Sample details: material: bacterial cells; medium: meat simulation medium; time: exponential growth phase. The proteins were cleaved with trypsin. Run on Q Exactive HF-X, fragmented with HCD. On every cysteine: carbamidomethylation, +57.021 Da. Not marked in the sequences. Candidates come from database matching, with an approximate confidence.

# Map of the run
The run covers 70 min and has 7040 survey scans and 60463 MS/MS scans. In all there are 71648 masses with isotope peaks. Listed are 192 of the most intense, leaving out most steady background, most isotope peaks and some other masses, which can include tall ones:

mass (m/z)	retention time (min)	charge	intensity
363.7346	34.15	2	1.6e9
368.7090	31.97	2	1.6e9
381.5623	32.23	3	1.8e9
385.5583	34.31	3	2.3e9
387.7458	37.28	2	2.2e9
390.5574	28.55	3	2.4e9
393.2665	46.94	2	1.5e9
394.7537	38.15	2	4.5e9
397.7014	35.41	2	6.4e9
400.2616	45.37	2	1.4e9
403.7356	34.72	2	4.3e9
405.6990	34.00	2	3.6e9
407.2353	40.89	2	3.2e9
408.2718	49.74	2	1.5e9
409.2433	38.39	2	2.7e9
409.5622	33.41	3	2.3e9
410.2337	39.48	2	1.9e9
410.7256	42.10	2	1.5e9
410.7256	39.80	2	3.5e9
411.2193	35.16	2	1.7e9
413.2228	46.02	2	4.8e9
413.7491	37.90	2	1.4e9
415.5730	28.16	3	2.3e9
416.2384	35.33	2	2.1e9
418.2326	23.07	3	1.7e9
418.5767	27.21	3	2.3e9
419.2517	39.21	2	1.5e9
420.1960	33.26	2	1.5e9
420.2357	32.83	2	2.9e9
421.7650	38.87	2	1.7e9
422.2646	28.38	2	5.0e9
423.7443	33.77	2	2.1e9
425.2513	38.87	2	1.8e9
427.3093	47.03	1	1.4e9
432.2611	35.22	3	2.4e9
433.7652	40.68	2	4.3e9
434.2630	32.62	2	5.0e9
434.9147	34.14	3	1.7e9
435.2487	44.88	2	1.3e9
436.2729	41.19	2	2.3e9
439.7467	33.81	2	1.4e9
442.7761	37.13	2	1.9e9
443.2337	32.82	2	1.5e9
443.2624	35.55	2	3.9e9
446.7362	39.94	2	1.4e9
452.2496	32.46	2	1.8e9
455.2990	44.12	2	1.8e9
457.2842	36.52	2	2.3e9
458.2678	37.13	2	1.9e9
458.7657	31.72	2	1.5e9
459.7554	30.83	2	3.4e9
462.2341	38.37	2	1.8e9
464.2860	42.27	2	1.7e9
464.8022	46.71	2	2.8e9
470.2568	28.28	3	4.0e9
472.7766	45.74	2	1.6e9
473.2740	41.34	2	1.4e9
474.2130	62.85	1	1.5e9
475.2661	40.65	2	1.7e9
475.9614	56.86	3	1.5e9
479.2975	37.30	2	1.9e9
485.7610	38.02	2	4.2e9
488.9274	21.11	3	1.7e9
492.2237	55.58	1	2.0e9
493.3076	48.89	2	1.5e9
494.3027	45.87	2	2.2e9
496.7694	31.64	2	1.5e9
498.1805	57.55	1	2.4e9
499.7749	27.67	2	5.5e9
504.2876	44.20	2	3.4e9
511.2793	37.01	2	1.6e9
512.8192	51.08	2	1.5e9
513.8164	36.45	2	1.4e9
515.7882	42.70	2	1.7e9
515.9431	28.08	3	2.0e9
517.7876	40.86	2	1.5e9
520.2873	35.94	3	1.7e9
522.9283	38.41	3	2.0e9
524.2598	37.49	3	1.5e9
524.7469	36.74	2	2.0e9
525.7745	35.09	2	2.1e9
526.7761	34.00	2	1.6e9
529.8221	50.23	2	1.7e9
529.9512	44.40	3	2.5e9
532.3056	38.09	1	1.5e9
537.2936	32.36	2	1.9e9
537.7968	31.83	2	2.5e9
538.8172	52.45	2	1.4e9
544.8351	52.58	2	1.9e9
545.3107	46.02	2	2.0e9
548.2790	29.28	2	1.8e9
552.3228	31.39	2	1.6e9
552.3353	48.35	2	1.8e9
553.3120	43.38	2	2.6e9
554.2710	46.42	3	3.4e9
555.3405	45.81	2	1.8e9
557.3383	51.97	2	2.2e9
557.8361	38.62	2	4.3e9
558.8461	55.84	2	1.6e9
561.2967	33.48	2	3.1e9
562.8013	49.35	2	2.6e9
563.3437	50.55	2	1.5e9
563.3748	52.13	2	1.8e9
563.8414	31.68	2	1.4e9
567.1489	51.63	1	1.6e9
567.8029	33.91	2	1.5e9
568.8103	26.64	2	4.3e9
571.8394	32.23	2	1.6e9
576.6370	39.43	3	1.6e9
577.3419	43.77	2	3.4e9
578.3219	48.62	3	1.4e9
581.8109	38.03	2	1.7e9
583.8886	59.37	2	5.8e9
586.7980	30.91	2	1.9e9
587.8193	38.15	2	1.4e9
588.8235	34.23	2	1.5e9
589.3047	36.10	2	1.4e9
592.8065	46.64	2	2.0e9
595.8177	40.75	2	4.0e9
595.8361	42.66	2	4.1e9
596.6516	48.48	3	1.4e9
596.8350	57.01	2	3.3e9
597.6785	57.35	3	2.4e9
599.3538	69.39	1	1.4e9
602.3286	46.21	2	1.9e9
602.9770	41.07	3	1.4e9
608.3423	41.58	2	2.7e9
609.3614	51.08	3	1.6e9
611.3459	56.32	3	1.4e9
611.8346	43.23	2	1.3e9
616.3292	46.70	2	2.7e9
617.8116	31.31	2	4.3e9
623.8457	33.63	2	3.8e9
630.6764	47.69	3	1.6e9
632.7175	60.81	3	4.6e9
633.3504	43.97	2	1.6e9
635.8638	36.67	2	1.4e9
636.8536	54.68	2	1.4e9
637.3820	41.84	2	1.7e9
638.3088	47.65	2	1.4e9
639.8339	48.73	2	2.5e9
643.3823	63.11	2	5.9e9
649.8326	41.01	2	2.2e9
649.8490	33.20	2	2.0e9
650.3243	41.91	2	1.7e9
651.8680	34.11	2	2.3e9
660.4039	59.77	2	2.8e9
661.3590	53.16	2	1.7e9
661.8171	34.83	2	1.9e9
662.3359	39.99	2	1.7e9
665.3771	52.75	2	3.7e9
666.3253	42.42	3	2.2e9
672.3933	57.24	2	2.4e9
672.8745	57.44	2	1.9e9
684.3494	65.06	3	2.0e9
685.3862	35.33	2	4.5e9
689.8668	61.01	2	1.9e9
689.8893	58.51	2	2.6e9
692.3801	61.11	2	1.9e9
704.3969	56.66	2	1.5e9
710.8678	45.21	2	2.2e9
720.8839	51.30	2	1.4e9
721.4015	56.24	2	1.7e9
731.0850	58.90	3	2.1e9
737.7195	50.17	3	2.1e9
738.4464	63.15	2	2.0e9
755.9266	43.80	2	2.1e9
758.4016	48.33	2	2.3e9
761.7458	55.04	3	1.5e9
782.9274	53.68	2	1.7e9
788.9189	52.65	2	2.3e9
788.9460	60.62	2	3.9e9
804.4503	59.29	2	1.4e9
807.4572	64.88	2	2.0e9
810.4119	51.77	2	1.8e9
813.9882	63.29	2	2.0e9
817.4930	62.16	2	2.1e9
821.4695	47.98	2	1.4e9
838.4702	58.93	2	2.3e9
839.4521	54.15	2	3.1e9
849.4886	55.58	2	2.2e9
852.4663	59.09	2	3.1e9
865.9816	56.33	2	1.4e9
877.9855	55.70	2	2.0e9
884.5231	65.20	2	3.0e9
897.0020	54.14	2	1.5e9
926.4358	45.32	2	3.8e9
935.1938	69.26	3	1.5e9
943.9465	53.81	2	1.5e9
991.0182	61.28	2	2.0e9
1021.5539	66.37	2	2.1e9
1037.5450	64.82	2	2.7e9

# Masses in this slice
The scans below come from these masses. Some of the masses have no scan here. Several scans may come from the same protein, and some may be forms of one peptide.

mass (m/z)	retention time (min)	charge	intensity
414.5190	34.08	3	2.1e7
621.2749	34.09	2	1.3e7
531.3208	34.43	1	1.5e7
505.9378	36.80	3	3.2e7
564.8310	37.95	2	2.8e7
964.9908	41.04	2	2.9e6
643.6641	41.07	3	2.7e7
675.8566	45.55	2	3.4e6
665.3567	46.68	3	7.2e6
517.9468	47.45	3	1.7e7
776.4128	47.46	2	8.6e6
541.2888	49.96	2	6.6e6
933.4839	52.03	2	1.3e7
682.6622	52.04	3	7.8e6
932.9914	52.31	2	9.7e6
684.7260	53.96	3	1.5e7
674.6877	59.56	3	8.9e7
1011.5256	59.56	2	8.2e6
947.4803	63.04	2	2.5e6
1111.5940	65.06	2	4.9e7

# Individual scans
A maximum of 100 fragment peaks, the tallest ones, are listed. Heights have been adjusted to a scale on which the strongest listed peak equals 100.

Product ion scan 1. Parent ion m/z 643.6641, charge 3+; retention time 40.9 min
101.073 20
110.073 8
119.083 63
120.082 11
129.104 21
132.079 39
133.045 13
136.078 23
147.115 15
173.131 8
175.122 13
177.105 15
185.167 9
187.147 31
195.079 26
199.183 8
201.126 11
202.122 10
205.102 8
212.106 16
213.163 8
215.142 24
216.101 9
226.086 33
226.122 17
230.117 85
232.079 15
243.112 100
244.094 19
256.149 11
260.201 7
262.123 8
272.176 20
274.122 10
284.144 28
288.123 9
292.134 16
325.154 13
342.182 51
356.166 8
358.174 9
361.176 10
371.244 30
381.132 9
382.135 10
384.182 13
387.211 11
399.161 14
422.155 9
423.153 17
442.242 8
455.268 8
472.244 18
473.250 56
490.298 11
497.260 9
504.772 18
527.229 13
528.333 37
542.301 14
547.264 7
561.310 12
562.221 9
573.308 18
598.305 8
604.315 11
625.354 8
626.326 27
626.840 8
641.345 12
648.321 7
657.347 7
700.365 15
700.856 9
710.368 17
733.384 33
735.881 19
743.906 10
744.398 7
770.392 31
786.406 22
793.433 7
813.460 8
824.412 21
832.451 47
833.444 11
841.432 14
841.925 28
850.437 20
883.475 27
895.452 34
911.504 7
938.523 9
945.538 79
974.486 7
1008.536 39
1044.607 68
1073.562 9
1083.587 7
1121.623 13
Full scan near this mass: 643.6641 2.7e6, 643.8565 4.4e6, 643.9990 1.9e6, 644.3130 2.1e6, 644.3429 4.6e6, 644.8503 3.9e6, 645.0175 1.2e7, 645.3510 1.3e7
Top hit: TQQTADYILANHSDVPR [near certain]
Source protein: Putative phosphoglycerate mutase (BTBSAS_60053, A0A2X0Q2N4)
Assigned peaks: 101.073 is imm(Q), 110.073 is imm(H), 136.078 is imm(Y), 175.122 is y1, 202.122 is a2, 212.106 is b2-H2O, 230.117 is b2, 272.176 is y2, 288.123 is TAD internal, 358.174 is b3, 371.244 is y3, 504.772 is y9(2+), 561.310 is y10(2+), 573.308 is y5, 700.365 is y12(2+), 710.368 is y6, 735.881 is y13(2+), 786.406 is y14(2+), 824.412 is y7, 841.432 is y15-H2O(2+), 841.925 is y15-NH3(2+), 850.437 is y15(2+), 895.452 is y8, 1008.536 is y9, 1121.623 is y10
Probably mixed in: NQVLVNETELK/2 at m/z 643.86, with 147.115 is y1, 243.112 is b2, 260.201 is y2, 342.182 is b3, 455.268 is b4, 490.298 is y4, 733.384 is y6, 832.451 is y7, 945.538 is y8, 1044.607 is y9

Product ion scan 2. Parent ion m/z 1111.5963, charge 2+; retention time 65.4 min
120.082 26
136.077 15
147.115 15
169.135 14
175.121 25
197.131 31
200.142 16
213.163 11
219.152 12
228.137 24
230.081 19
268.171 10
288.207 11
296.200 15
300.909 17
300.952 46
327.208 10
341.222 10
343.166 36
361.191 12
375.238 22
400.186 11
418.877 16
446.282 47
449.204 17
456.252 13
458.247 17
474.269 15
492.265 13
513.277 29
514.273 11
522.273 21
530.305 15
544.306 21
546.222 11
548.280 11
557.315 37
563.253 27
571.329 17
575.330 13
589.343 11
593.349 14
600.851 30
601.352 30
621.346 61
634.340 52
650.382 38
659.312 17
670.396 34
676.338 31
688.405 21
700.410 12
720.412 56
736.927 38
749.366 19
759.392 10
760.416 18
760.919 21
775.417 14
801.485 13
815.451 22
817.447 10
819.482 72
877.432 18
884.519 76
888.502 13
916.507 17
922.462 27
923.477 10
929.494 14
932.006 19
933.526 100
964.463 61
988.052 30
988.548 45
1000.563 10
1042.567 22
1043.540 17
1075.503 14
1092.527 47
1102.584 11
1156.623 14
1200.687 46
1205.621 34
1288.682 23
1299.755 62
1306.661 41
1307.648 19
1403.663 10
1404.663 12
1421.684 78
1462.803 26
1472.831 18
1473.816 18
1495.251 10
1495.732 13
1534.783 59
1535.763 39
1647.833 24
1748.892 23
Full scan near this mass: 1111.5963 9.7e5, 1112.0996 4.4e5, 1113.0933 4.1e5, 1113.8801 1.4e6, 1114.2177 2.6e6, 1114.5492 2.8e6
Top hit: VFGGLTLLDTLQSQDGMASLR [near certain]
Source protein: Ribonucleoside-diphosphate reductase subunit beta (CNY62_10780, A0A291KHW6)
Assigned peaks: 120.082 is imm(F), 175.121 is y1, 219.152 is a2, 228.137 is GGL internal, 288.207 is y2, 361.191 is b4, 375.238 is y3, 446.282 is y4, 474.269 is b5, 557.315 is b6-H2O, 575.330 is b6, 634.340 is y6, 670.396 is b7-H2O, 688.405 is b7, 749.366 is y7, 801.485 is b8, 877.432 is y8, 916.507 is b9, 964.463 is y9, 1075.503 is y10-NH3, 1092.527 is y10, 1102.584 is precursor-H2O(2+), 1205.621 is y11, 1306.661 is y12, 1403.663 is y13-H2O, 1404.663 is y13-NH3, 1421.684 is y13, 1473.816 is b14, 1534.783 is y14, 1647.833 is y15, 1748.892 is y16

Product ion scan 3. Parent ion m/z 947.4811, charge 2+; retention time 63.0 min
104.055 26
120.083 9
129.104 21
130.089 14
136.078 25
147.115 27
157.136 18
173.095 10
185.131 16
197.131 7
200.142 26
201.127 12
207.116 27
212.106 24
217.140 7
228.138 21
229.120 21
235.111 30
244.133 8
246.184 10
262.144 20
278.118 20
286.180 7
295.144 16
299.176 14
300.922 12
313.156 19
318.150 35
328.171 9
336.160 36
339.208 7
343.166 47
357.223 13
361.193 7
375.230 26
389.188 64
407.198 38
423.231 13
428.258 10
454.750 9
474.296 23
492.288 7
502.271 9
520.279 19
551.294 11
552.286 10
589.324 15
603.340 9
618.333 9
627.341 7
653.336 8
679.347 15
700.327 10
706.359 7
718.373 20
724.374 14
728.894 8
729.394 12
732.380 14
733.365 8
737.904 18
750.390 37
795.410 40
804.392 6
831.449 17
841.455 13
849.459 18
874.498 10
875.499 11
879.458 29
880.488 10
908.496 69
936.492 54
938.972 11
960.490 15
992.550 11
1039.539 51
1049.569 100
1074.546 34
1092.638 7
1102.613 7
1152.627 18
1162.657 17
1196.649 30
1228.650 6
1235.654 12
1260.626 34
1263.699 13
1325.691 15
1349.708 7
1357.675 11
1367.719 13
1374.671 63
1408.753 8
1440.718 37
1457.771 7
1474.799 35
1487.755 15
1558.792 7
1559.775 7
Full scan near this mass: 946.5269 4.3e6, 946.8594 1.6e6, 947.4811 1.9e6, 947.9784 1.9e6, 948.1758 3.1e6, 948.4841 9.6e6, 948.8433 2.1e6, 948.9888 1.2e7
Top hit: AYTAINWNEIEDVLDK [near certain]
Source protein: Ribonucleoside-diphosphate reductase subunit beta (CNY62_10780, A0A291KHW6)
Assigned peaks: 129.104 is y1-H2O, 130.089 is y1-NH3, 136.078 is imm(Y), 147.115 is y1, 207.116 is a2, 235.111 is b2, 244.133 is y2-H2O, 262.144 is y2, 286.180 is TAI internal, 299.176 is AIN internal, 318.150 is b3-H2O, 336.160 is b3, 357.223 is y3-H2O, 375.230 is y3, 389.188 is b4-H2O, 407.198 is b4, 474.296 is y4, 492.288 is a5, 502.271 is b5-H2O, 520.279 is b5, 589.324 is y5, 718.373 is y6, 831.449 is y7, 938.972 is precursor-NH3(2+), 960.490 is y8, 1074.546 is y9, 1260.626 is y10, 1374.671 is y11, 1487.755 is y12, 1558.792 is y13
Probably mixed in: VVDHTTAALMLTNPNTLGLFEEDIVK/3 at m/z 947.84, with 246.184 is y2, 552.286 is b5, 603.340 is y5, 653.336 is b6, 724.374 is b7, 795.410 is b8, 879.458 is y7, 908.496 is b9, 1039.539 is b10, 1049.569 is y9, 1152.627 is b11, 1162.657 is y10, 1263.699 is y11, 1367.719 is b13, 1474.799 is y13

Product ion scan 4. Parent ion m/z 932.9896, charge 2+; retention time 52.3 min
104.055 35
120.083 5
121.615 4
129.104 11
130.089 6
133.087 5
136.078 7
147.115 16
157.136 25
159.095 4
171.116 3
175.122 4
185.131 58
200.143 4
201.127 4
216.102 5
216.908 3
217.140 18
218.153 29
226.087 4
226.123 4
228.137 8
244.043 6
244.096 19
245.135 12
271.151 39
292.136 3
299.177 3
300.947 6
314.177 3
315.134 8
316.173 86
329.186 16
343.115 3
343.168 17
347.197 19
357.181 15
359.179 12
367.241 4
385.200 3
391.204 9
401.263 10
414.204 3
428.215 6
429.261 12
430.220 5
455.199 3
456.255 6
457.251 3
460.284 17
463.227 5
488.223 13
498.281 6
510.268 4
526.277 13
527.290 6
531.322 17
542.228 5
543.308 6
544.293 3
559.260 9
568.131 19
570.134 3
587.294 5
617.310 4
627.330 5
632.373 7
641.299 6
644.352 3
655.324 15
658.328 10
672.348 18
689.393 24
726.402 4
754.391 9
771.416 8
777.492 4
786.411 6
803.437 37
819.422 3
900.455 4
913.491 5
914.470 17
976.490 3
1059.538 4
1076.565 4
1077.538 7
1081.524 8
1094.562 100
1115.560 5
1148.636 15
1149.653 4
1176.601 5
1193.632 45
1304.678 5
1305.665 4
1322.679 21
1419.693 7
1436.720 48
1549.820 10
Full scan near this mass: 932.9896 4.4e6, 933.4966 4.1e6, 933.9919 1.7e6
Top hit: ALMINEVYQNGTALEAK [near certain]
Source protein: Ribonucleoside-diphosphate reductase subunit beta (CNY62_10780, A0A291KHW6)
Assigned peaks: 104.055 is imm(M), 129.104 is y1-H2O, 130.089 is y1-NH3, 136.078 is imm(Y), 147.115 is y1, 157.136 is a2, 185.131 is b2, 200.143 is y2-H2O, 201.127 is y2-NH3, 216.102 is NE-CO internal, 217.140 is LM-CO internal, 218.153 is y2, 226.087 is NE-H2O internal, 228.137 is IN internal, 244.096 is NE internal, 245.135 is LM internal, 292.136 is YQ internal, 314.177 is ALE internal, 316.173 is b3, 329.186 is y3-H2O, 343.168 is NEV internal, 347.197 is y3, 357.181 is INE internal, 359.179 is MIN internal, 391.204 is VYQ internal, 401.263 is a4, 429.261 is b4, 456.255 is INEV internal, 457.251 is y9-H2O(2+), 460.284 is y4, 488.223 is MINE internal, 526.277 is b5-NH3, 531.322 is y5, 543.308 is b5, 632.373 is y6, 644.352 is a6, 655.324 is b6-NH3, 672.348 is b6, 689.393 is y7, 754.391 is b7-NH3, 771.416 is b7, 786.411 is y8-NH3, 803.437 is y8, 913.491 is y9-H2O, 914.470 is y9-NH3, 1077.538 is y10-NH3, 1094.562 is y10, 1176.601 is y11-NH3, 1193.632 is y11, 1304.678 is y12-H2O, 1322.679 is y12, 1419.693 is y13-NH3, 1436.720 is y13, 1549.820 is y14

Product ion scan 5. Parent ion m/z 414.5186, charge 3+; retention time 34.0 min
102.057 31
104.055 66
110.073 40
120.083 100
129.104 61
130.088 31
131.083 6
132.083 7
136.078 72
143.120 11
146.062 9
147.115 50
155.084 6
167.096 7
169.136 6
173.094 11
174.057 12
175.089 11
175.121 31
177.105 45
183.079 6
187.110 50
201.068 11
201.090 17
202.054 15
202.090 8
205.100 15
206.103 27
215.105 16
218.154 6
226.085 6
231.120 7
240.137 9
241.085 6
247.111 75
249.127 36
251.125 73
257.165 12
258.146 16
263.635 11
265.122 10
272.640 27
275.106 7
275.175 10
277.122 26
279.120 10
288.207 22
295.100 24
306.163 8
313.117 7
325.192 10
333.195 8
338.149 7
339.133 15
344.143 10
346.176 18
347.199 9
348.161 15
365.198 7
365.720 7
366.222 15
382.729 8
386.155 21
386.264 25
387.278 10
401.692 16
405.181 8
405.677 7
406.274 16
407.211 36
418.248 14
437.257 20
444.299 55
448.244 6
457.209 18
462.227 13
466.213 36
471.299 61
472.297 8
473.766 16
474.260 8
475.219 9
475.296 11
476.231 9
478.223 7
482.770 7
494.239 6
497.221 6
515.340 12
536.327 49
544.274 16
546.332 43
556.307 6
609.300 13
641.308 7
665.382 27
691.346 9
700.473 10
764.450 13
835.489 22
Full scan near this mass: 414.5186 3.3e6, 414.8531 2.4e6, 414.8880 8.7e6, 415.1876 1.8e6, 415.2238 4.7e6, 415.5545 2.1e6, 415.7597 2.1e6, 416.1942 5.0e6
Top hit: EYEEFHTMR [near certain]
Source protein: Putative phosphoglycerate mutase (BTBSAS_60053, A0A2X0Q2N4)
Assigned peaks: 102.057 is a1, 104.055 is imm(M), 110.073 is imm(H), 120.083 is imm(F), 136.078 is imm(Y), 175.121 is y1, 263.635 is y4-H2O(2+), 265.122 is a2, 272.640 is y4(2+), 275.106 is b2-H2O, 306.163 is y2, 346.176 is y5(2+), 401.692 is y6-H2O(2+), 407.211 is y3, 466.213 is y7-H2O(2+), 475.219 is y7(2+), 544.274 is y4, 691.346 is y5
Probably mixed in: MFEAVGHPVQK/3 at m/z 414.89, with 147.115 is y1, 275.175 is y2, 279.120 is b2, 471.299 is y4, 665.382 is y6, 764.450 is y7, 835.489 is y8

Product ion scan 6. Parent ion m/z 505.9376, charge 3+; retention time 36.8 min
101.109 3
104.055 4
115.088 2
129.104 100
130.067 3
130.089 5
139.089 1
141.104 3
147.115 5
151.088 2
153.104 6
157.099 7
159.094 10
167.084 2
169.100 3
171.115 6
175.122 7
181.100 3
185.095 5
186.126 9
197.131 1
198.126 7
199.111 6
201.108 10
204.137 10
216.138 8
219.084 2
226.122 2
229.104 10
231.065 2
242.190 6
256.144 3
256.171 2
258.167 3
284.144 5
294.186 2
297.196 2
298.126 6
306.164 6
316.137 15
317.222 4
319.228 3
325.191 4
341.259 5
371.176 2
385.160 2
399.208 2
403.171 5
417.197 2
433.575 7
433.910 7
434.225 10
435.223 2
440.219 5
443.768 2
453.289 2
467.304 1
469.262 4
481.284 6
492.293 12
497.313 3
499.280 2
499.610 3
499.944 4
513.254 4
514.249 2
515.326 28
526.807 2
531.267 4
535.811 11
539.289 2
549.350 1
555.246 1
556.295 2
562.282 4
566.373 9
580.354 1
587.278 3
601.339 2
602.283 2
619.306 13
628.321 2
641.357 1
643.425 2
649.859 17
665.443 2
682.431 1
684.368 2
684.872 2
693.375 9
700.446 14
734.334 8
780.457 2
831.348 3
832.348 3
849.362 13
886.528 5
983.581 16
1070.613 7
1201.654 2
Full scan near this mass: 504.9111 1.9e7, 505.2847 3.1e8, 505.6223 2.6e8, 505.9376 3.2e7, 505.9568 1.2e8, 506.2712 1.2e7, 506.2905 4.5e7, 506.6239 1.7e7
Top hit: unidentified

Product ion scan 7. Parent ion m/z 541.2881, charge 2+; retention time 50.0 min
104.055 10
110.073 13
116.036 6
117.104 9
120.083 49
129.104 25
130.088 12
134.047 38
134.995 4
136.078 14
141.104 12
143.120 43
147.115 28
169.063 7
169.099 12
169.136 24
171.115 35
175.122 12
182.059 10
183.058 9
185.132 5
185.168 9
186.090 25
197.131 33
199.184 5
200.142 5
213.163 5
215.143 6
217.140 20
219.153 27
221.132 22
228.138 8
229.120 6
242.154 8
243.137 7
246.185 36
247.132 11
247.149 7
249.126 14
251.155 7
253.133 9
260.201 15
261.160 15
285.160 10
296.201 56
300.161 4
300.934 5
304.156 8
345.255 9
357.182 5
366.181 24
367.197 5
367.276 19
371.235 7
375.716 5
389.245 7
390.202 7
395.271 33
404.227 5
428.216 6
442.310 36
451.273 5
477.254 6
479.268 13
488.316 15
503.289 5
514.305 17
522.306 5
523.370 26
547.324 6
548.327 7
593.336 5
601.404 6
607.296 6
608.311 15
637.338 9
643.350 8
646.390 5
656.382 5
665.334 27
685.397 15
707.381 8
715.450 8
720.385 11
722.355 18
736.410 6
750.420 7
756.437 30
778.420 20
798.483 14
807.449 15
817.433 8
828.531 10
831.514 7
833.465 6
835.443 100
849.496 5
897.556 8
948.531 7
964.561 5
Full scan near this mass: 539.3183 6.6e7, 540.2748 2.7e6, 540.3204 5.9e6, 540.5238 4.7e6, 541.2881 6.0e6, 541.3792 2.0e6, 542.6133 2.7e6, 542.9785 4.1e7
Top hit: IDHLEGLGLD [near certain]
Source protein: Putative phosphoglycerate mutase (BTBSAS_60053, A0A2X0Q2N4)
Assigned peaks: 110.073 is imm(H), 116.036 is y1-H2O, 134.047 is y1, 228.138 is GLG internal, 229.120 is b2, 247.132 is y2, 300.161 is LEG internal, 304.156 is y3, 357.182 is EGLG internal, 366.181 is b3, 451.273 is a4, 479.268 is b4, 608.311 is b5, 637.338 is a6, 665.334 is b6, 750.420 is a7, 778.420 is b7, 807.449 is a8, 817.433 is b8-H2O, 835.443 is b8, 948.531 is b9

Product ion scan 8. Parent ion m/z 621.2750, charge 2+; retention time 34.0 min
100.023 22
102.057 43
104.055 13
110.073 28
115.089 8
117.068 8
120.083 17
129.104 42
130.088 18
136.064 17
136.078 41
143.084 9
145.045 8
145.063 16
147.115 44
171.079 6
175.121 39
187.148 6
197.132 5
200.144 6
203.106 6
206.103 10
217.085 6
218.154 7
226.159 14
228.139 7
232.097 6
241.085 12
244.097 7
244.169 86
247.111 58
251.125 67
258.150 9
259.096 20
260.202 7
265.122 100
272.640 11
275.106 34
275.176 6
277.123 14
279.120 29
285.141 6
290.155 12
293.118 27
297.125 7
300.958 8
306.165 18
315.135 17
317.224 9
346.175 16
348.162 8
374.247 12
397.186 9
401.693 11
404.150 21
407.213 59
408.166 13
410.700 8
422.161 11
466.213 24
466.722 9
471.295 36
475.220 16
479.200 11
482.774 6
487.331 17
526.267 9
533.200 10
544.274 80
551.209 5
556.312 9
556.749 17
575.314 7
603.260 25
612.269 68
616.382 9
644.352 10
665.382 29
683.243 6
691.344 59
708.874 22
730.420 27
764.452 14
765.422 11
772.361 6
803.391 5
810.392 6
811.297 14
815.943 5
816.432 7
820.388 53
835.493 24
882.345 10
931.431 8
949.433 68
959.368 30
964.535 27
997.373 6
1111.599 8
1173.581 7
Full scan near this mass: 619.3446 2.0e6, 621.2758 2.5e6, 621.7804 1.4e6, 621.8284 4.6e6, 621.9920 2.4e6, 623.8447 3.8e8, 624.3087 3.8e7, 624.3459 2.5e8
The same neutral mass as scan 5, at another charge and at about the same time. Recurring here: that scan's y1, y2, y3, y4, y4(2+), y5, y5(2+) and y7(2+).
Top hit: EYEEFHTMR [near certain]
Source protein: Putative phosphoglycerate mutase (BTBSAS_60053, A0A2X0Q2N4)
Assigned peaks: 102.057 is a1, 104.055 is imm(M), 110.073 is imm(H), 120.083 is imm(F), 136.078 is imm(Y), 175.121 is y1, 241.085 is EE-H2O internal, 259.096 is EE internal, 265.122 is a2, 272.640 is y4(2+), 275.106 is b2-H2O, 277.123 is EF internal, 293.118 is b2, 306.165 is y2, 346.175 is y5(2+), 401.693 is y6-H2O(2+), 404.150 is b3-H2O, 407.213 is y3, 410.700 is y6(2+), 422.161 is b3, 466.213 is y7-H2O(2+), 475.220 is y7(2+), 526.267 is y4-H2O, 533.200 is b4-H2O, 544.274 is y4, 551.209 is b4, 556.749 is y8(2+), 612.269 is precursor-H2O(2+), 691.344 is y5, 820.388 is y6, 931.431 is y7-H2O, 949.433 is y7

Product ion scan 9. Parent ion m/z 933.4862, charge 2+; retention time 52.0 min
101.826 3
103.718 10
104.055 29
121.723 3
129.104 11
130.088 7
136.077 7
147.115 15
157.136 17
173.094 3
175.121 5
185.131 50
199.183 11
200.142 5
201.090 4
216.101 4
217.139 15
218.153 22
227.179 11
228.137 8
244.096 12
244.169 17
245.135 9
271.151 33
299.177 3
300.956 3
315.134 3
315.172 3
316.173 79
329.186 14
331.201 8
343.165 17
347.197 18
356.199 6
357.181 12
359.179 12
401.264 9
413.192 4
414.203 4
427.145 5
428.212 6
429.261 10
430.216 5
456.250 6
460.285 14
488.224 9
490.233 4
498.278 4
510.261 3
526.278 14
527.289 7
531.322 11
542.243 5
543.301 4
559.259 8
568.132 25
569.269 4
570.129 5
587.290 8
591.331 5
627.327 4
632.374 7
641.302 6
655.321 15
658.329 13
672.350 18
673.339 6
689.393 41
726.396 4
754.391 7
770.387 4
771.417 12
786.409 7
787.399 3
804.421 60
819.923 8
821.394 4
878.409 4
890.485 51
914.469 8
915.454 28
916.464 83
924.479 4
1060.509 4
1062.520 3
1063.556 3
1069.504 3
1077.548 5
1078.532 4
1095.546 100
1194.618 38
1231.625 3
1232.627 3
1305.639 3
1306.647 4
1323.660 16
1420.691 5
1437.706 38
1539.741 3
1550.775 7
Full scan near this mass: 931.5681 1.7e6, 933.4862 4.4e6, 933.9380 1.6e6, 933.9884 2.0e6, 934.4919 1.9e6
Compared with scan 4, the neutral mass is about 0.99 Da heavier. Recurring here: that scan's b7, y1, y2, y3, y4, y5, y6 and y7. Shifted by that mass: scan 4's y8 to 804.421, y10 to 1095.546, y11 to 1194.618, y12 to 1323.660, y13 to 1437.706.
Top hit: ALMINEVYQN(deam)GTALEAK [near certain]
Source protein: Ribonucleoside-diphosphate reductase subunit beta (CNY62_10780, A0A291KHW6)
Assigned peaks: 104.055 is imm(M), 129.104 is y1-H2O, 130.088 is y1-NH3, 136.077 is imm(Y), 147.115 is y1, 157.136 is a2, 173.094 is TA internal, 185.131 is b2, 200.142 is y2-H2O, 201.090 is EA internal, 216.101 is NE-CO internal, 217.139 is LM-CO internal, 218.153 is y2, 228.137 is IN internal, 244.096 is NE internal, 245.135 is LM internal, 316.173 is b3, 329.186 is y3-H2O, 343.165 is NEV internal, 347.197 is y3, 357.181 is INE internal, 359.179 is MIN internal, 401.264 is a4, 429.261 is b4, 456.250 is INEV internal, 460.285 is y4, 488.224 is MINE internal, 526.278 is b5-NH3, 531.322 is y5, 543.301 is b5, 632.374 is y6, 655.321 is b6-NH3, 672.350 is b6, 689.393 is y7, 754.391 is b7-NH3, 771.417 is b7, 786.409 is y8-H2O, 787.399 is y8-NH3, 804.421 is y8, 914.469 is y9-H2O, 915.454 is y9-NH3, 916.464 is b8-H2O, 924.479 is precursor-H2O(2+), 1095.546 is y10, 1194.618 is y11, 1305.639 is y12-H2O, 1306.647 is y12-H2O iso1, 1323.660 is y12, 1420.691 is y13-NH3, 1437.706 is y13

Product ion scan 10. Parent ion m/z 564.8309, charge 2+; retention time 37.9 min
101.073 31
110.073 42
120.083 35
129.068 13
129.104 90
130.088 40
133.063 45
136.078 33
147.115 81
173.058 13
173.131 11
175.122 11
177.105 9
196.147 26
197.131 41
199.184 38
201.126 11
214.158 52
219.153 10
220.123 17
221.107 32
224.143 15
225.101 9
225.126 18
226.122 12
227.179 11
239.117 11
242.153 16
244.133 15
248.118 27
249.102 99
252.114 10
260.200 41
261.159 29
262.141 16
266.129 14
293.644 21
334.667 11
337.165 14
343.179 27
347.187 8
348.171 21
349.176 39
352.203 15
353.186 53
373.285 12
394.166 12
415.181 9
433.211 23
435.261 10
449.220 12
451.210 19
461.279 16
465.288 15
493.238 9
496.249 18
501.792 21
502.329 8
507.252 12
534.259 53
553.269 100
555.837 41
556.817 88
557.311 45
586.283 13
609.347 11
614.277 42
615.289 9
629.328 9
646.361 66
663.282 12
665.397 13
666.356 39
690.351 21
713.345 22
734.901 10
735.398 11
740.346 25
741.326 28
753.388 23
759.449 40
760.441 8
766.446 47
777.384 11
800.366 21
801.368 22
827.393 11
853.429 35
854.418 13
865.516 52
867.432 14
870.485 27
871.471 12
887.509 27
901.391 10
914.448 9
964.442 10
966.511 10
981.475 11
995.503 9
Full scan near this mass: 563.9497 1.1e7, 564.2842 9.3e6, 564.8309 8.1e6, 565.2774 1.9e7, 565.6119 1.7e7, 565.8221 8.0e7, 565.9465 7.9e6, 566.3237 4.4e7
Top hit: QIQLGQSNLK [near certain]
Source protein: Aldo/keto reductase (CNY62_04575, A0A1D2KM98)
Assigned peaks: 101.073 is a1, 129.104 is y1-H2O, 130.088 is y1-NH3, 147.115 is y1, 214.158 is a2, 224.143 is b2-H2O, 225.126 is b2-NH3, 242.153 is b2, 260.200 is y2, 352.203 is b3-H2O, 353.186 is b3-NH3, 461.279 is y4, 465.288 is b4-H2O, 629.328 is y6-NH3, 646.361 is y6, 759.449 is y7, 870.485 is y8-NH3, 887.509 is y8
Probably mixed in: QHVTYEILK/2 at m/z 565.82, with 266.129 is b2, 373.285 is y3, 502.329 is y4, 665.397 is y5, 766.446 is y6, 865.516 is y7

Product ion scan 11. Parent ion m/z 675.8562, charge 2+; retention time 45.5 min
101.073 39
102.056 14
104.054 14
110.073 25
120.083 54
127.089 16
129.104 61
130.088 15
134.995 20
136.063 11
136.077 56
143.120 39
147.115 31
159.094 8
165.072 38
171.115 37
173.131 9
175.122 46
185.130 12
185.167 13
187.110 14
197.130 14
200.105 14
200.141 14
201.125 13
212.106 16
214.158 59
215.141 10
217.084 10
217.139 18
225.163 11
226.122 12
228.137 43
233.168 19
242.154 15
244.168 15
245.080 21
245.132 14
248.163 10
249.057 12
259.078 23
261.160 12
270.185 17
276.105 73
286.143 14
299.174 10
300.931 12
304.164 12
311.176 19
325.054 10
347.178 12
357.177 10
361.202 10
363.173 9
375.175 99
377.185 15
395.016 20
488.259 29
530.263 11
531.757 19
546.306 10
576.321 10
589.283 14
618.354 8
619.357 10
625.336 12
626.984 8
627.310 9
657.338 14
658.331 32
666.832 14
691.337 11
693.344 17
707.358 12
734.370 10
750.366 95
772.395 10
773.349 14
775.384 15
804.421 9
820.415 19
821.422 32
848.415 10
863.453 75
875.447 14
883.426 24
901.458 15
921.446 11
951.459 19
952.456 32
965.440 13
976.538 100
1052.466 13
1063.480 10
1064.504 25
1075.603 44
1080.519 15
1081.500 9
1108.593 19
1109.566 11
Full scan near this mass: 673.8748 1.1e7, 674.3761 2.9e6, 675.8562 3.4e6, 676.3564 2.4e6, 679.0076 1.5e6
Top hit: M(ox)QVLLGSMNVSR [near certain]
Source protein: Aldo/keto reductase (CNY62_04575, A0A1D2KM98)
Assigned peaks: 101.073 is imm(Q), 104.054 is imm(M), 175.122 is y1, 212.106 is b2-CH4SO, 259.078 is b2-NH3, 276.105 is b2, 311.176 is b3-CH4SO, 347.178 is a3, 375.175 is b3, 488.259 is b4, 589.283 is y5-NH3, 693.344 is y6, 750.366 is y7, 863.453 is y8, 976.538 is y9, 1075.603 is y10

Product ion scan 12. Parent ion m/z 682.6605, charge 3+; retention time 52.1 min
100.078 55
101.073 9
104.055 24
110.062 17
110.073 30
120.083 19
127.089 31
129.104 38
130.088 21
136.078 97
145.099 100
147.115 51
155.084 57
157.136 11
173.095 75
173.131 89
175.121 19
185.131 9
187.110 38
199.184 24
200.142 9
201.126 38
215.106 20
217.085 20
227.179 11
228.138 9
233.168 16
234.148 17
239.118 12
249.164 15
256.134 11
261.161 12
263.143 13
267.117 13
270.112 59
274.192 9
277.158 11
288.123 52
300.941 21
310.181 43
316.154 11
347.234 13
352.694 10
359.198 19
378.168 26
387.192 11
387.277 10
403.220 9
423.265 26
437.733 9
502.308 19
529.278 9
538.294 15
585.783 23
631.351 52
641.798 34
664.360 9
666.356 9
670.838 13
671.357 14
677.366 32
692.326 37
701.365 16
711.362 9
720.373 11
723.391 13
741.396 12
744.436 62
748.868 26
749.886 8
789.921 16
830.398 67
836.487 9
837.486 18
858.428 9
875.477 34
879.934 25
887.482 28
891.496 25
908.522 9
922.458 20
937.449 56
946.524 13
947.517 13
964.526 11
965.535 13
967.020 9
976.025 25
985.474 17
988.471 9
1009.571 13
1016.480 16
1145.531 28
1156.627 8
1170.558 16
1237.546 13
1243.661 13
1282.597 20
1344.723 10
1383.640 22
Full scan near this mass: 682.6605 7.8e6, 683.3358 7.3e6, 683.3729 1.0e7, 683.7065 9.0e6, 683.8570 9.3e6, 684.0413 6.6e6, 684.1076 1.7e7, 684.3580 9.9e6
Top hit: ATDVYLTHEEWYDLYK [very likely]
Source protein: Aldo/keto reductase (CNY62_04575, A0A1D2KM98)
Assigned peaks: 110.073 is imm(H), 129.104 is y1-H2O, 130.088 is y1-NH3, 136.078 is imm(Y), 145.099 is a2, 147.115 is y1, 155.084 is b2-H2O, 173.095 is b2, 187.110 is DV-CO internal, 215.106 is DV internal, 217.085 is TD internal, 239.118 is TH internal, 249.164 is YL-CO internal, 263.143 is VY internal, 270.112 is b3-H2O, 277.158 is YL internal, 288.123 is b3, 310.181 is y2, 316.154 is TDV internal, 359.198 is a4, 378.168 is DVY internal, 387.192 is b4, 423.265 is y3, 538.294 is y4, 641.798 is y9(2+), 692.326 is y10(2+), 701.365 is y5, 748.868 is y11(2+), 830.398 is y12(2+), 879.934 is y13(2+), 937.449 is y14(2+), 1016.480 is y7, 1145.531 is y8, 1282.597 is y9, 1383.640 is y10

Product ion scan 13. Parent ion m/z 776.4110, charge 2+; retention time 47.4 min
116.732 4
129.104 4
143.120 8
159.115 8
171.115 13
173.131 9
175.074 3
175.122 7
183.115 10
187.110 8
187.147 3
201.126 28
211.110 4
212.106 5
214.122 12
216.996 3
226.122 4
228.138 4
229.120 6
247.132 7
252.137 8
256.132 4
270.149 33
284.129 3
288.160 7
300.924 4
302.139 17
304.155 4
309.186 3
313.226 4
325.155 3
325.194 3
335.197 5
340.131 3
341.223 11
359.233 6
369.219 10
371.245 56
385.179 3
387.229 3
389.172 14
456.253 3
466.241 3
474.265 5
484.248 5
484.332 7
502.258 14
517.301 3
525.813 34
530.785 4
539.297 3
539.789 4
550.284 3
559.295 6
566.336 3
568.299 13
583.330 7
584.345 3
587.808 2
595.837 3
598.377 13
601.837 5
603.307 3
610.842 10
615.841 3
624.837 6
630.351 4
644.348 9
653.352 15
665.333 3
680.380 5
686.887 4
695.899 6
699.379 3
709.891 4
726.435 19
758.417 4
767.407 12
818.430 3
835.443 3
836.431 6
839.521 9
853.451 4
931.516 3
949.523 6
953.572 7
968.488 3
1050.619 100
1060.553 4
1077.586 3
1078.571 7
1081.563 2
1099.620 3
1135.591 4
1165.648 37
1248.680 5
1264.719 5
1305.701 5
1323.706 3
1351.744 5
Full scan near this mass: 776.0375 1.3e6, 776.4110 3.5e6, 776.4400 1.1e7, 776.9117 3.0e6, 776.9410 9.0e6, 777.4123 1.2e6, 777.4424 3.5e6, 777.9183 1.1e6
Compared with scan 7, the neutral mass is about 470.25 Da heavier. Recurring here: that scan's y2 and y3. Shifted by that mass: that scan's b2 to 699.379 (b6 here), b3 to 836.431 (b7 here), b4 to 949.523 (b8 here), b5 to 1078.571 (b9 here), b6 to 1135.591 (b10 here).
Top hit: EVNKIDHLEGLGLD [very likely]
Source protein: Putative phosphoglycerate mutase (BTBSAS_60053, A0A2X0Q2N4)
Assigned peaks: 201.126 is a2, 211.110 is b2-H2O, 228.138 is GLG internal, 229.120 is b2, 247.132 is y2, 304.155 is y3, 325.155 is b3-H2O, 341.223 is GLGL internal, 456.253 is y5-H2O, 474.265 is y5, 530.785 is b9-H2O(2+), 539.789 is b9(2+), 559.295 is b10-H2O(2+), 566.336 is b5-H2O, 568.299 is b10(2+), 584.345 is b5, 603.307 is y6, 615.841 is b11-H2O(2+), 624.837 is b11(2+), 644.348 is b12-H2O(2+), 653.352 is b12(2+), 699.379 is b6, 709.891 is b13(2+), 767.407 is precursor-H2O(2+), 818.430 is b7-H2O, 835.443 is y8-H2O, 836.431 is b7, 853.451 is y8, 931.516 is b8-H2O, 949.523 is b8, 968.488 is y9, 1060.553 is b9-H2O, 1078.571 is b9, 1081.563 is y10, 1135.591 is b10, 1248.680 is b11, 1305.701 is b12, 1323.706 is y12
Probably mixed in: LSSVDPNLQNIPVR/2 at m/z 776.44, with 175.122 is y1, 288.160 is b3, 371.245 is y3, 387.229 is b4, 484.332 is y4, 502.258 is b5, 598.377 is y5, 726.435 is y6, 839.521 is y7, 1050.619 is y9, 1165.648 is y10, 1264.719 is y11, 1351.744 is y12

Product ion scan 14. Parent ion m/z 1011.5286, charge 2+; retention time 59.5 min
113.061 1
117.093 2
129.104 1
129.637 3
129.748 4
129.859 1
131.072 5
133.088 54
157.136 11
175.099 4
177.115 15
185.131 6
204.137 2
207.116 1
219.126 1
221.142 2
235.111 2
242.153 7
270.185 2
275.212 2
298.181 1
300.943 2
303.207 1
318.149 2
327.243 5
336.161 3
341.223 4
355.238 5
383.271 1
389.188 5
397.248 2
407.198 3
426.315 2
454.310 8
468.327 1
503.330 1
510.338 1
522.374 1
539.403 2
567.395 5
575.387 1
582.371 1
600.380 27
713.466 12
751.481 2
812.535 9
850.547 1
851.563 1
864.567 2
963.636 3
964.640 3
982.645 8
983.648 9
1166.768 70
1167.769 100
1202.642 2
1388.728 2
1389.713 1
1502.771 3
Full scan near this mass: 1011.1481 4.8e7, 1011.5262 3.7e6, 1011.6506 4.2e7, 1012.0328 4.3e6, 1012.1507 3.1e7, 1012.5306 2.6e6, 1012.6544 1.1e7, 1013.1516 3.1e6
Relative to scan 3, the neutral mass is about 128.10 Da heavier. The peaks in common include scan 3's b2, b3 and b4. Shifted by that mass: scan 3's y1 to 275.212 (y2 here), y3 to 503.330 (y4 here), y9 to 1202.642 (y10 here), y10 to 1388.728 (y11 here), y11 to 1502.771 (y12 here).
Top hit: AYTAINWNEIEDVLDKK [very likely]
Source protein: Ribonucleoside-diphosphate reductase subunit beta (CNY62_10780, A0A291KHW6)
Assigned peaks: 129.104 is y1-H2O, 207.116 is a2, 235.111 is b2, 275.212 is y2, 318.149 is b3-H2O, 336.161 is b3, 389.188 is b4-H2O, 407.198 is b4, 503.330 is y4, 1202.642 is y10, 1388.728 is y11, 1502.771 is y12

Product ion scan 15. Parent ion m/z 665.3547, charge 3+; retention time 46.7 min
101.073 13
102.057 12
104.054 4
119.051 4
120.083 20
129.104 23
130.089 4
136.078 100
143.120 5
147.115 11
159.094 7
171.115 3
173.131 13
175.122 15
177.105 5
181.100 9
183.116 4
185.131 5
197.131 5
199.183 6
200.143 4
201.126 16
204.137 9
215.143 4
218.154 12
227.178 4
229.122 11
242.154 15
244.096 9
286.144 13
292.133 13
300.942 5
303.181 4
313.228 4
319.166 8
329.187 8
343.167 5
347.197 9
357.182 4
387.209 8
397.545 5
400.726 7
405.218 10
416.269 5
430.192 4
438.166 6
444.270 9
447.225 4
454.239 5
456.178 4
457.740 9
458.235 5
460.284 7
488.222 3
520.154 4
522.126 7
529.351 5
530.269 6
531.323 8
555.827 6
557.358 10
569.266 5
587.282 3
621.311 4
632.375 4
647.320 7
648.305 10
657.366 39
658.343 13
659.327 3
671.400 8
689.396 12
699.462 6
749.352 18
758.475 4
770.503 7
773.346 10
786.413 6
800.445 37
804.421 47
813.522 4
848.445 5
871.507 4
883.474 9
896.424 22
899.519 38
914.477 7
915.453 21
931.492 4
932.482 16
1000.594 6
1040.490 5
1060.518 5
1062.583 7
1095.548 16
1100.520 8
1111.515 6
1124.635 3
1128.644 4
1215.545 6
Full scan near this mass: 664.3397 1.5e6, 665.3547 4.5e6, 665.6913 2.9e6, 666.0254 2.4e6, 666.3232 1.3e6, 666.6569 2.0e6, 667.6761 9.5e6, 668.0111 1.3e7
Relative to scan 9, the neutral mass is about 128.08 Da heavier. Recurring here: that scan's y2, y3, y4, y5, y6, y7, y8 and y10. Moved by the same mass: that scan's b4 to 557.358 (b5 here), b5 to 671.400 (b6 here), b6 to 800.445 (b7 here), b7 to 899.519 (b8 here).
Top hit: KALMINEVYQN(deam)GTALEAK [near certain]
Source protein: Ribonucleoside-diphosphate reductase subunit beta (CNY62_10780, A0A291KHW6)
Assigned peaks: 101.073 is imm(Q), 102.057 is imm(E), 104.054 is imm(M), 129.104 is y1-H2O, 130.089 is y1-NH3, 136.078 is imm(Y), 147.115 is y1, 183.116 is b2-NH3, 185.131 is AL internal, 200.143 is b2, 201.126 is y2-NH3, 218.154 is y2, 229.122 is EV internal, 244.096 is NE internal, 292.133 is YQ internal, 313.228 is b3, 329.187 is y3-H2O, 343.167 is NEV internal, 347.197 is y3, 357.182 is INE internal, 400.726 is b7(2+), 444.270 is b4, 457.740 is y9-H2O(2+), 458.235 is y9-NH3(2+), 460.284 is y4, 488.222 is MINE internal, 531.323 is y5, 557.358 is b5, 632.375 is y6, 671.400 is b6, 689.396 is y7, 786.413 is y8-H2O, 800.445 is b7, 804.421 is y8, 899.519 is b8, 914.477 is y9-H2O, 915.453 is y9-NH3, 932.482 is y9, 1062.583 is b9, 1095.548 is y10

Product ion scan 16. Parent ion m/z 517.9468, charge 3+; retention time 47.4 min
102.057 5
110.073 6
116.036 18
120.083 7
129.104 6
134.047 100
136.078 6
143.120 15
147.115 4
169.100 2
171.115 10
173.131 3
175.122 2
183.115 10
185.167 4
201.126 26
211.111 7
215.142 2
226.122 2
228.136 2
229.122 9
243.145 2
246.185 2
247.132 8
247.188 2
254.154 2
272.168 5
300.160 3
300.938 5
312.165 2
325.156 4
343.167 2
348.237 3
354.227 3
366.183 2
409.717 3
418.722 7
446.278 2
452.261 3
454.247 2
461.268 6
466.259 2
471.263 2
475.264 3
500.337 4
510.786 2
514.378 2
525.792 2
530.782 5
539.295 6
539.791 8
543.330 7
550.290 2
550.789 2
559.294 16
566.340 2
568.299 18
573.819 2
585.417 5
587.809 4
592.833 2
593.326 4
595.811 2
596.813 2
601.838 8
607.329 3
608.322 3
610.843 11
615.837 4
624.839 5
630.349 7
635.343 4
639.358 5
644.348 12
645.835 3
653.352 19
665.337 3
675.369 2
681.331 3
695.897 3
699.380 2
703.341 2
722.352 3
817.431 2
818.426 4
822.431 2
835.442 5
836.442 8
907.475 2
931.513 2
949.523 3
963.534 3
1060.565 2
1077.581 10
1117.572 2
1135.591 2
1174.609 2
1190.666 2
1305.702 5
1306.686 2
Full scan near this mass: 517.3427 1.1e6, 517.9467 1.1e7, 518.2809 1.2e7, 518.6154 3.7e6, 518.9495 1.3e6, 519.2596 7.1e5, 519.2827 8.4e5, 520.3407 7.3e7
Same neutral mass as scan 13, at another charge and at about the same time. Shared peaks include that scan's b8, b9(2+), b10, b10(2+), b11(2+), b12, b12(2+) and y2.
Top hit: EVNKIDHLEGLGLD [near certain]
Source protein: Putative phosphoglycerate mutase (BTBSAS_60053, A0A2X0Q2N4)
Assigned peaks: 102.057 is a1, 110.073 is imm(H), 116.036 is y1-H2O, 134.047 is y1, 143.120 is GL-CO internal, 171.115 is GL internal, 201.126 is a2, 211.111 is b2-H2O, 228.136 is GLG internal, 229.122 is b2, 247.132 is y2, 300.160 is LEG internal, 325.156 is b3-H2O, 343.167 is b3, 366.183 is IDH internal, 409.717 is b7-H2O(2+), 418.722 is b7(2+), 466.259 is b8-H2O(2+), 471.263 is b4, 475.264 is b8(2+), 530.782 is b9-H2O(2+), 539.791 is b9(2+), 559.294 is b10-H2O(2+), 566.340 is b5-H2O, 568.299 is b10(2+), 615.837 is b11-H2O(2+), 624.839 is b11(2+), 644.348 is b12-H2O(2+), 653.352 is b12(2+), 699.380 is b6, 818.426 is b7-H2O, 835.442 is y8-H2O, 836.442 is b7, 931.513 is b8-H2O, 949.523 is b8, 1060.565 is b9-H2O, 1117.572 is b10-H2O, 1135.591 is b10, 1305.702 is b12, 1306.686 is y12-NH3

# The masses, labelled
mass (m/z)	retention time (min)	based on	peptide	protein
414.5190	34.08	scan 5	EYEEFHTMR	Putative phosphoglycerate mutase (A0A2X0Q2N4)
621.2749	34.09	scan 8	EYEEFHTMR	Putative phosphoglycerate mutase (A0A2X0Q2N4)
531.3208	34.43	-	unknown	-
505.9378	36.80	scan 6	unknown	-
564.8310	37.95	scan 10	QIQLGQSNLK	Aldo/keto reductase (A0A1D2KM98)
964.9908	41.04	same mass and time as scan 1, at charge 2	TQQTADYILANHSDVPR	Putative phosphoglycerate mutase (A0A2X0Q2N4)
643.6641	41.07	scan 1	TQQTADYILANHSDVPR	Putative phosphoglycerate mutase (A0A2X0Q2N4)
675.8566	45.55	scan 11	M(ox)QVLLGSMNVSR	Aldo/keto reductase (A0A1D2KM98)
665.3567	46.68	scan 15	KALMINEVYQN(deam)GTALEAK	Ribonucleoside-diphosphate reductase subunit beta (A0A291KHW6)
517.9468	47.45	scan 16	EVNKIDHLEGLGLD	Putative phosphoglycerate mutase (A0A2X0Q2N4)
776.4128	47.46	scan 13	EVNKIDHLEGLGLD	Putative phosphoglycerate mutase (A0A2X0Q2N4)
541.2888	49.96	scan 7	IDHLEGLGLD	Putative phosphoglycerate mutase (A0A2X0Q2N4)
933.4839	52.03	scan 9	ALMINEVYQN(deam)GTALEAK	Ribonucleoside-diphosphate reductase subunit beta (A0A291KHW6)
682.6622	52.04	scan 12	ATDVYLTHEEWYDLYK	Aldo/keto reductase (A0A1D2KM98)
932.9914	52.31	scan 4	ALMINEVYQNGTALEAK	Ribonucleoside-diphosphate reductase subunit beta (A0A291KHW6)
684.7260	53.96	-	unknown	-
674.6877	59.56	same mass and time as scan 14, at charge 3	AYTAINWNEIEDVLDKK	Ribonucleoside-diphosphate reductase subunit beta (A0A291KHW6)
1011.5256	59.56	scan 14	AYTAINWNEIEDVLDKK	Ribonucleoside-diphosphate reductase subunit beta (A0A291KHW6)
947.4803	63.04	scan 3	AYTAINWNEIEDVLDK	Ribonucleoside-diphosphate reductase subunit beta (A0A291KHW6)
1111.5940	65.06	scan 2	VFGGLTLLDTLQSQDGMASLR	Ribonucleoside-diphosphate reductase subunit beta (A0A291KHW6)

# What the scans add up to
- Scans 1, 5, 7, 8, 13 and 16: 4 peptides of Putative phosphoglycerate mutase (BTBSAS_60053, A0A2X0Q2N4). These scans cover residues 62-78, 102-110 and 199-212 of its 212 residues.
- Scans 2, 3, 4, 9, 14 and 15: 5 peptides of Ribonucleoside-diphosphate reductase subunit beta (CNY62_10780, A0A291KHW6). These scans cover residues 34-50, 88-108 and 163-180 of its 347 residues.
- Scans 10, 11 and 12: 3 peptides of Aldo/keto reductase (CNY62_04575, A0A1D2KM98). These scans cover residues 3-12, 264-275 and 282-297 of its 304 residues.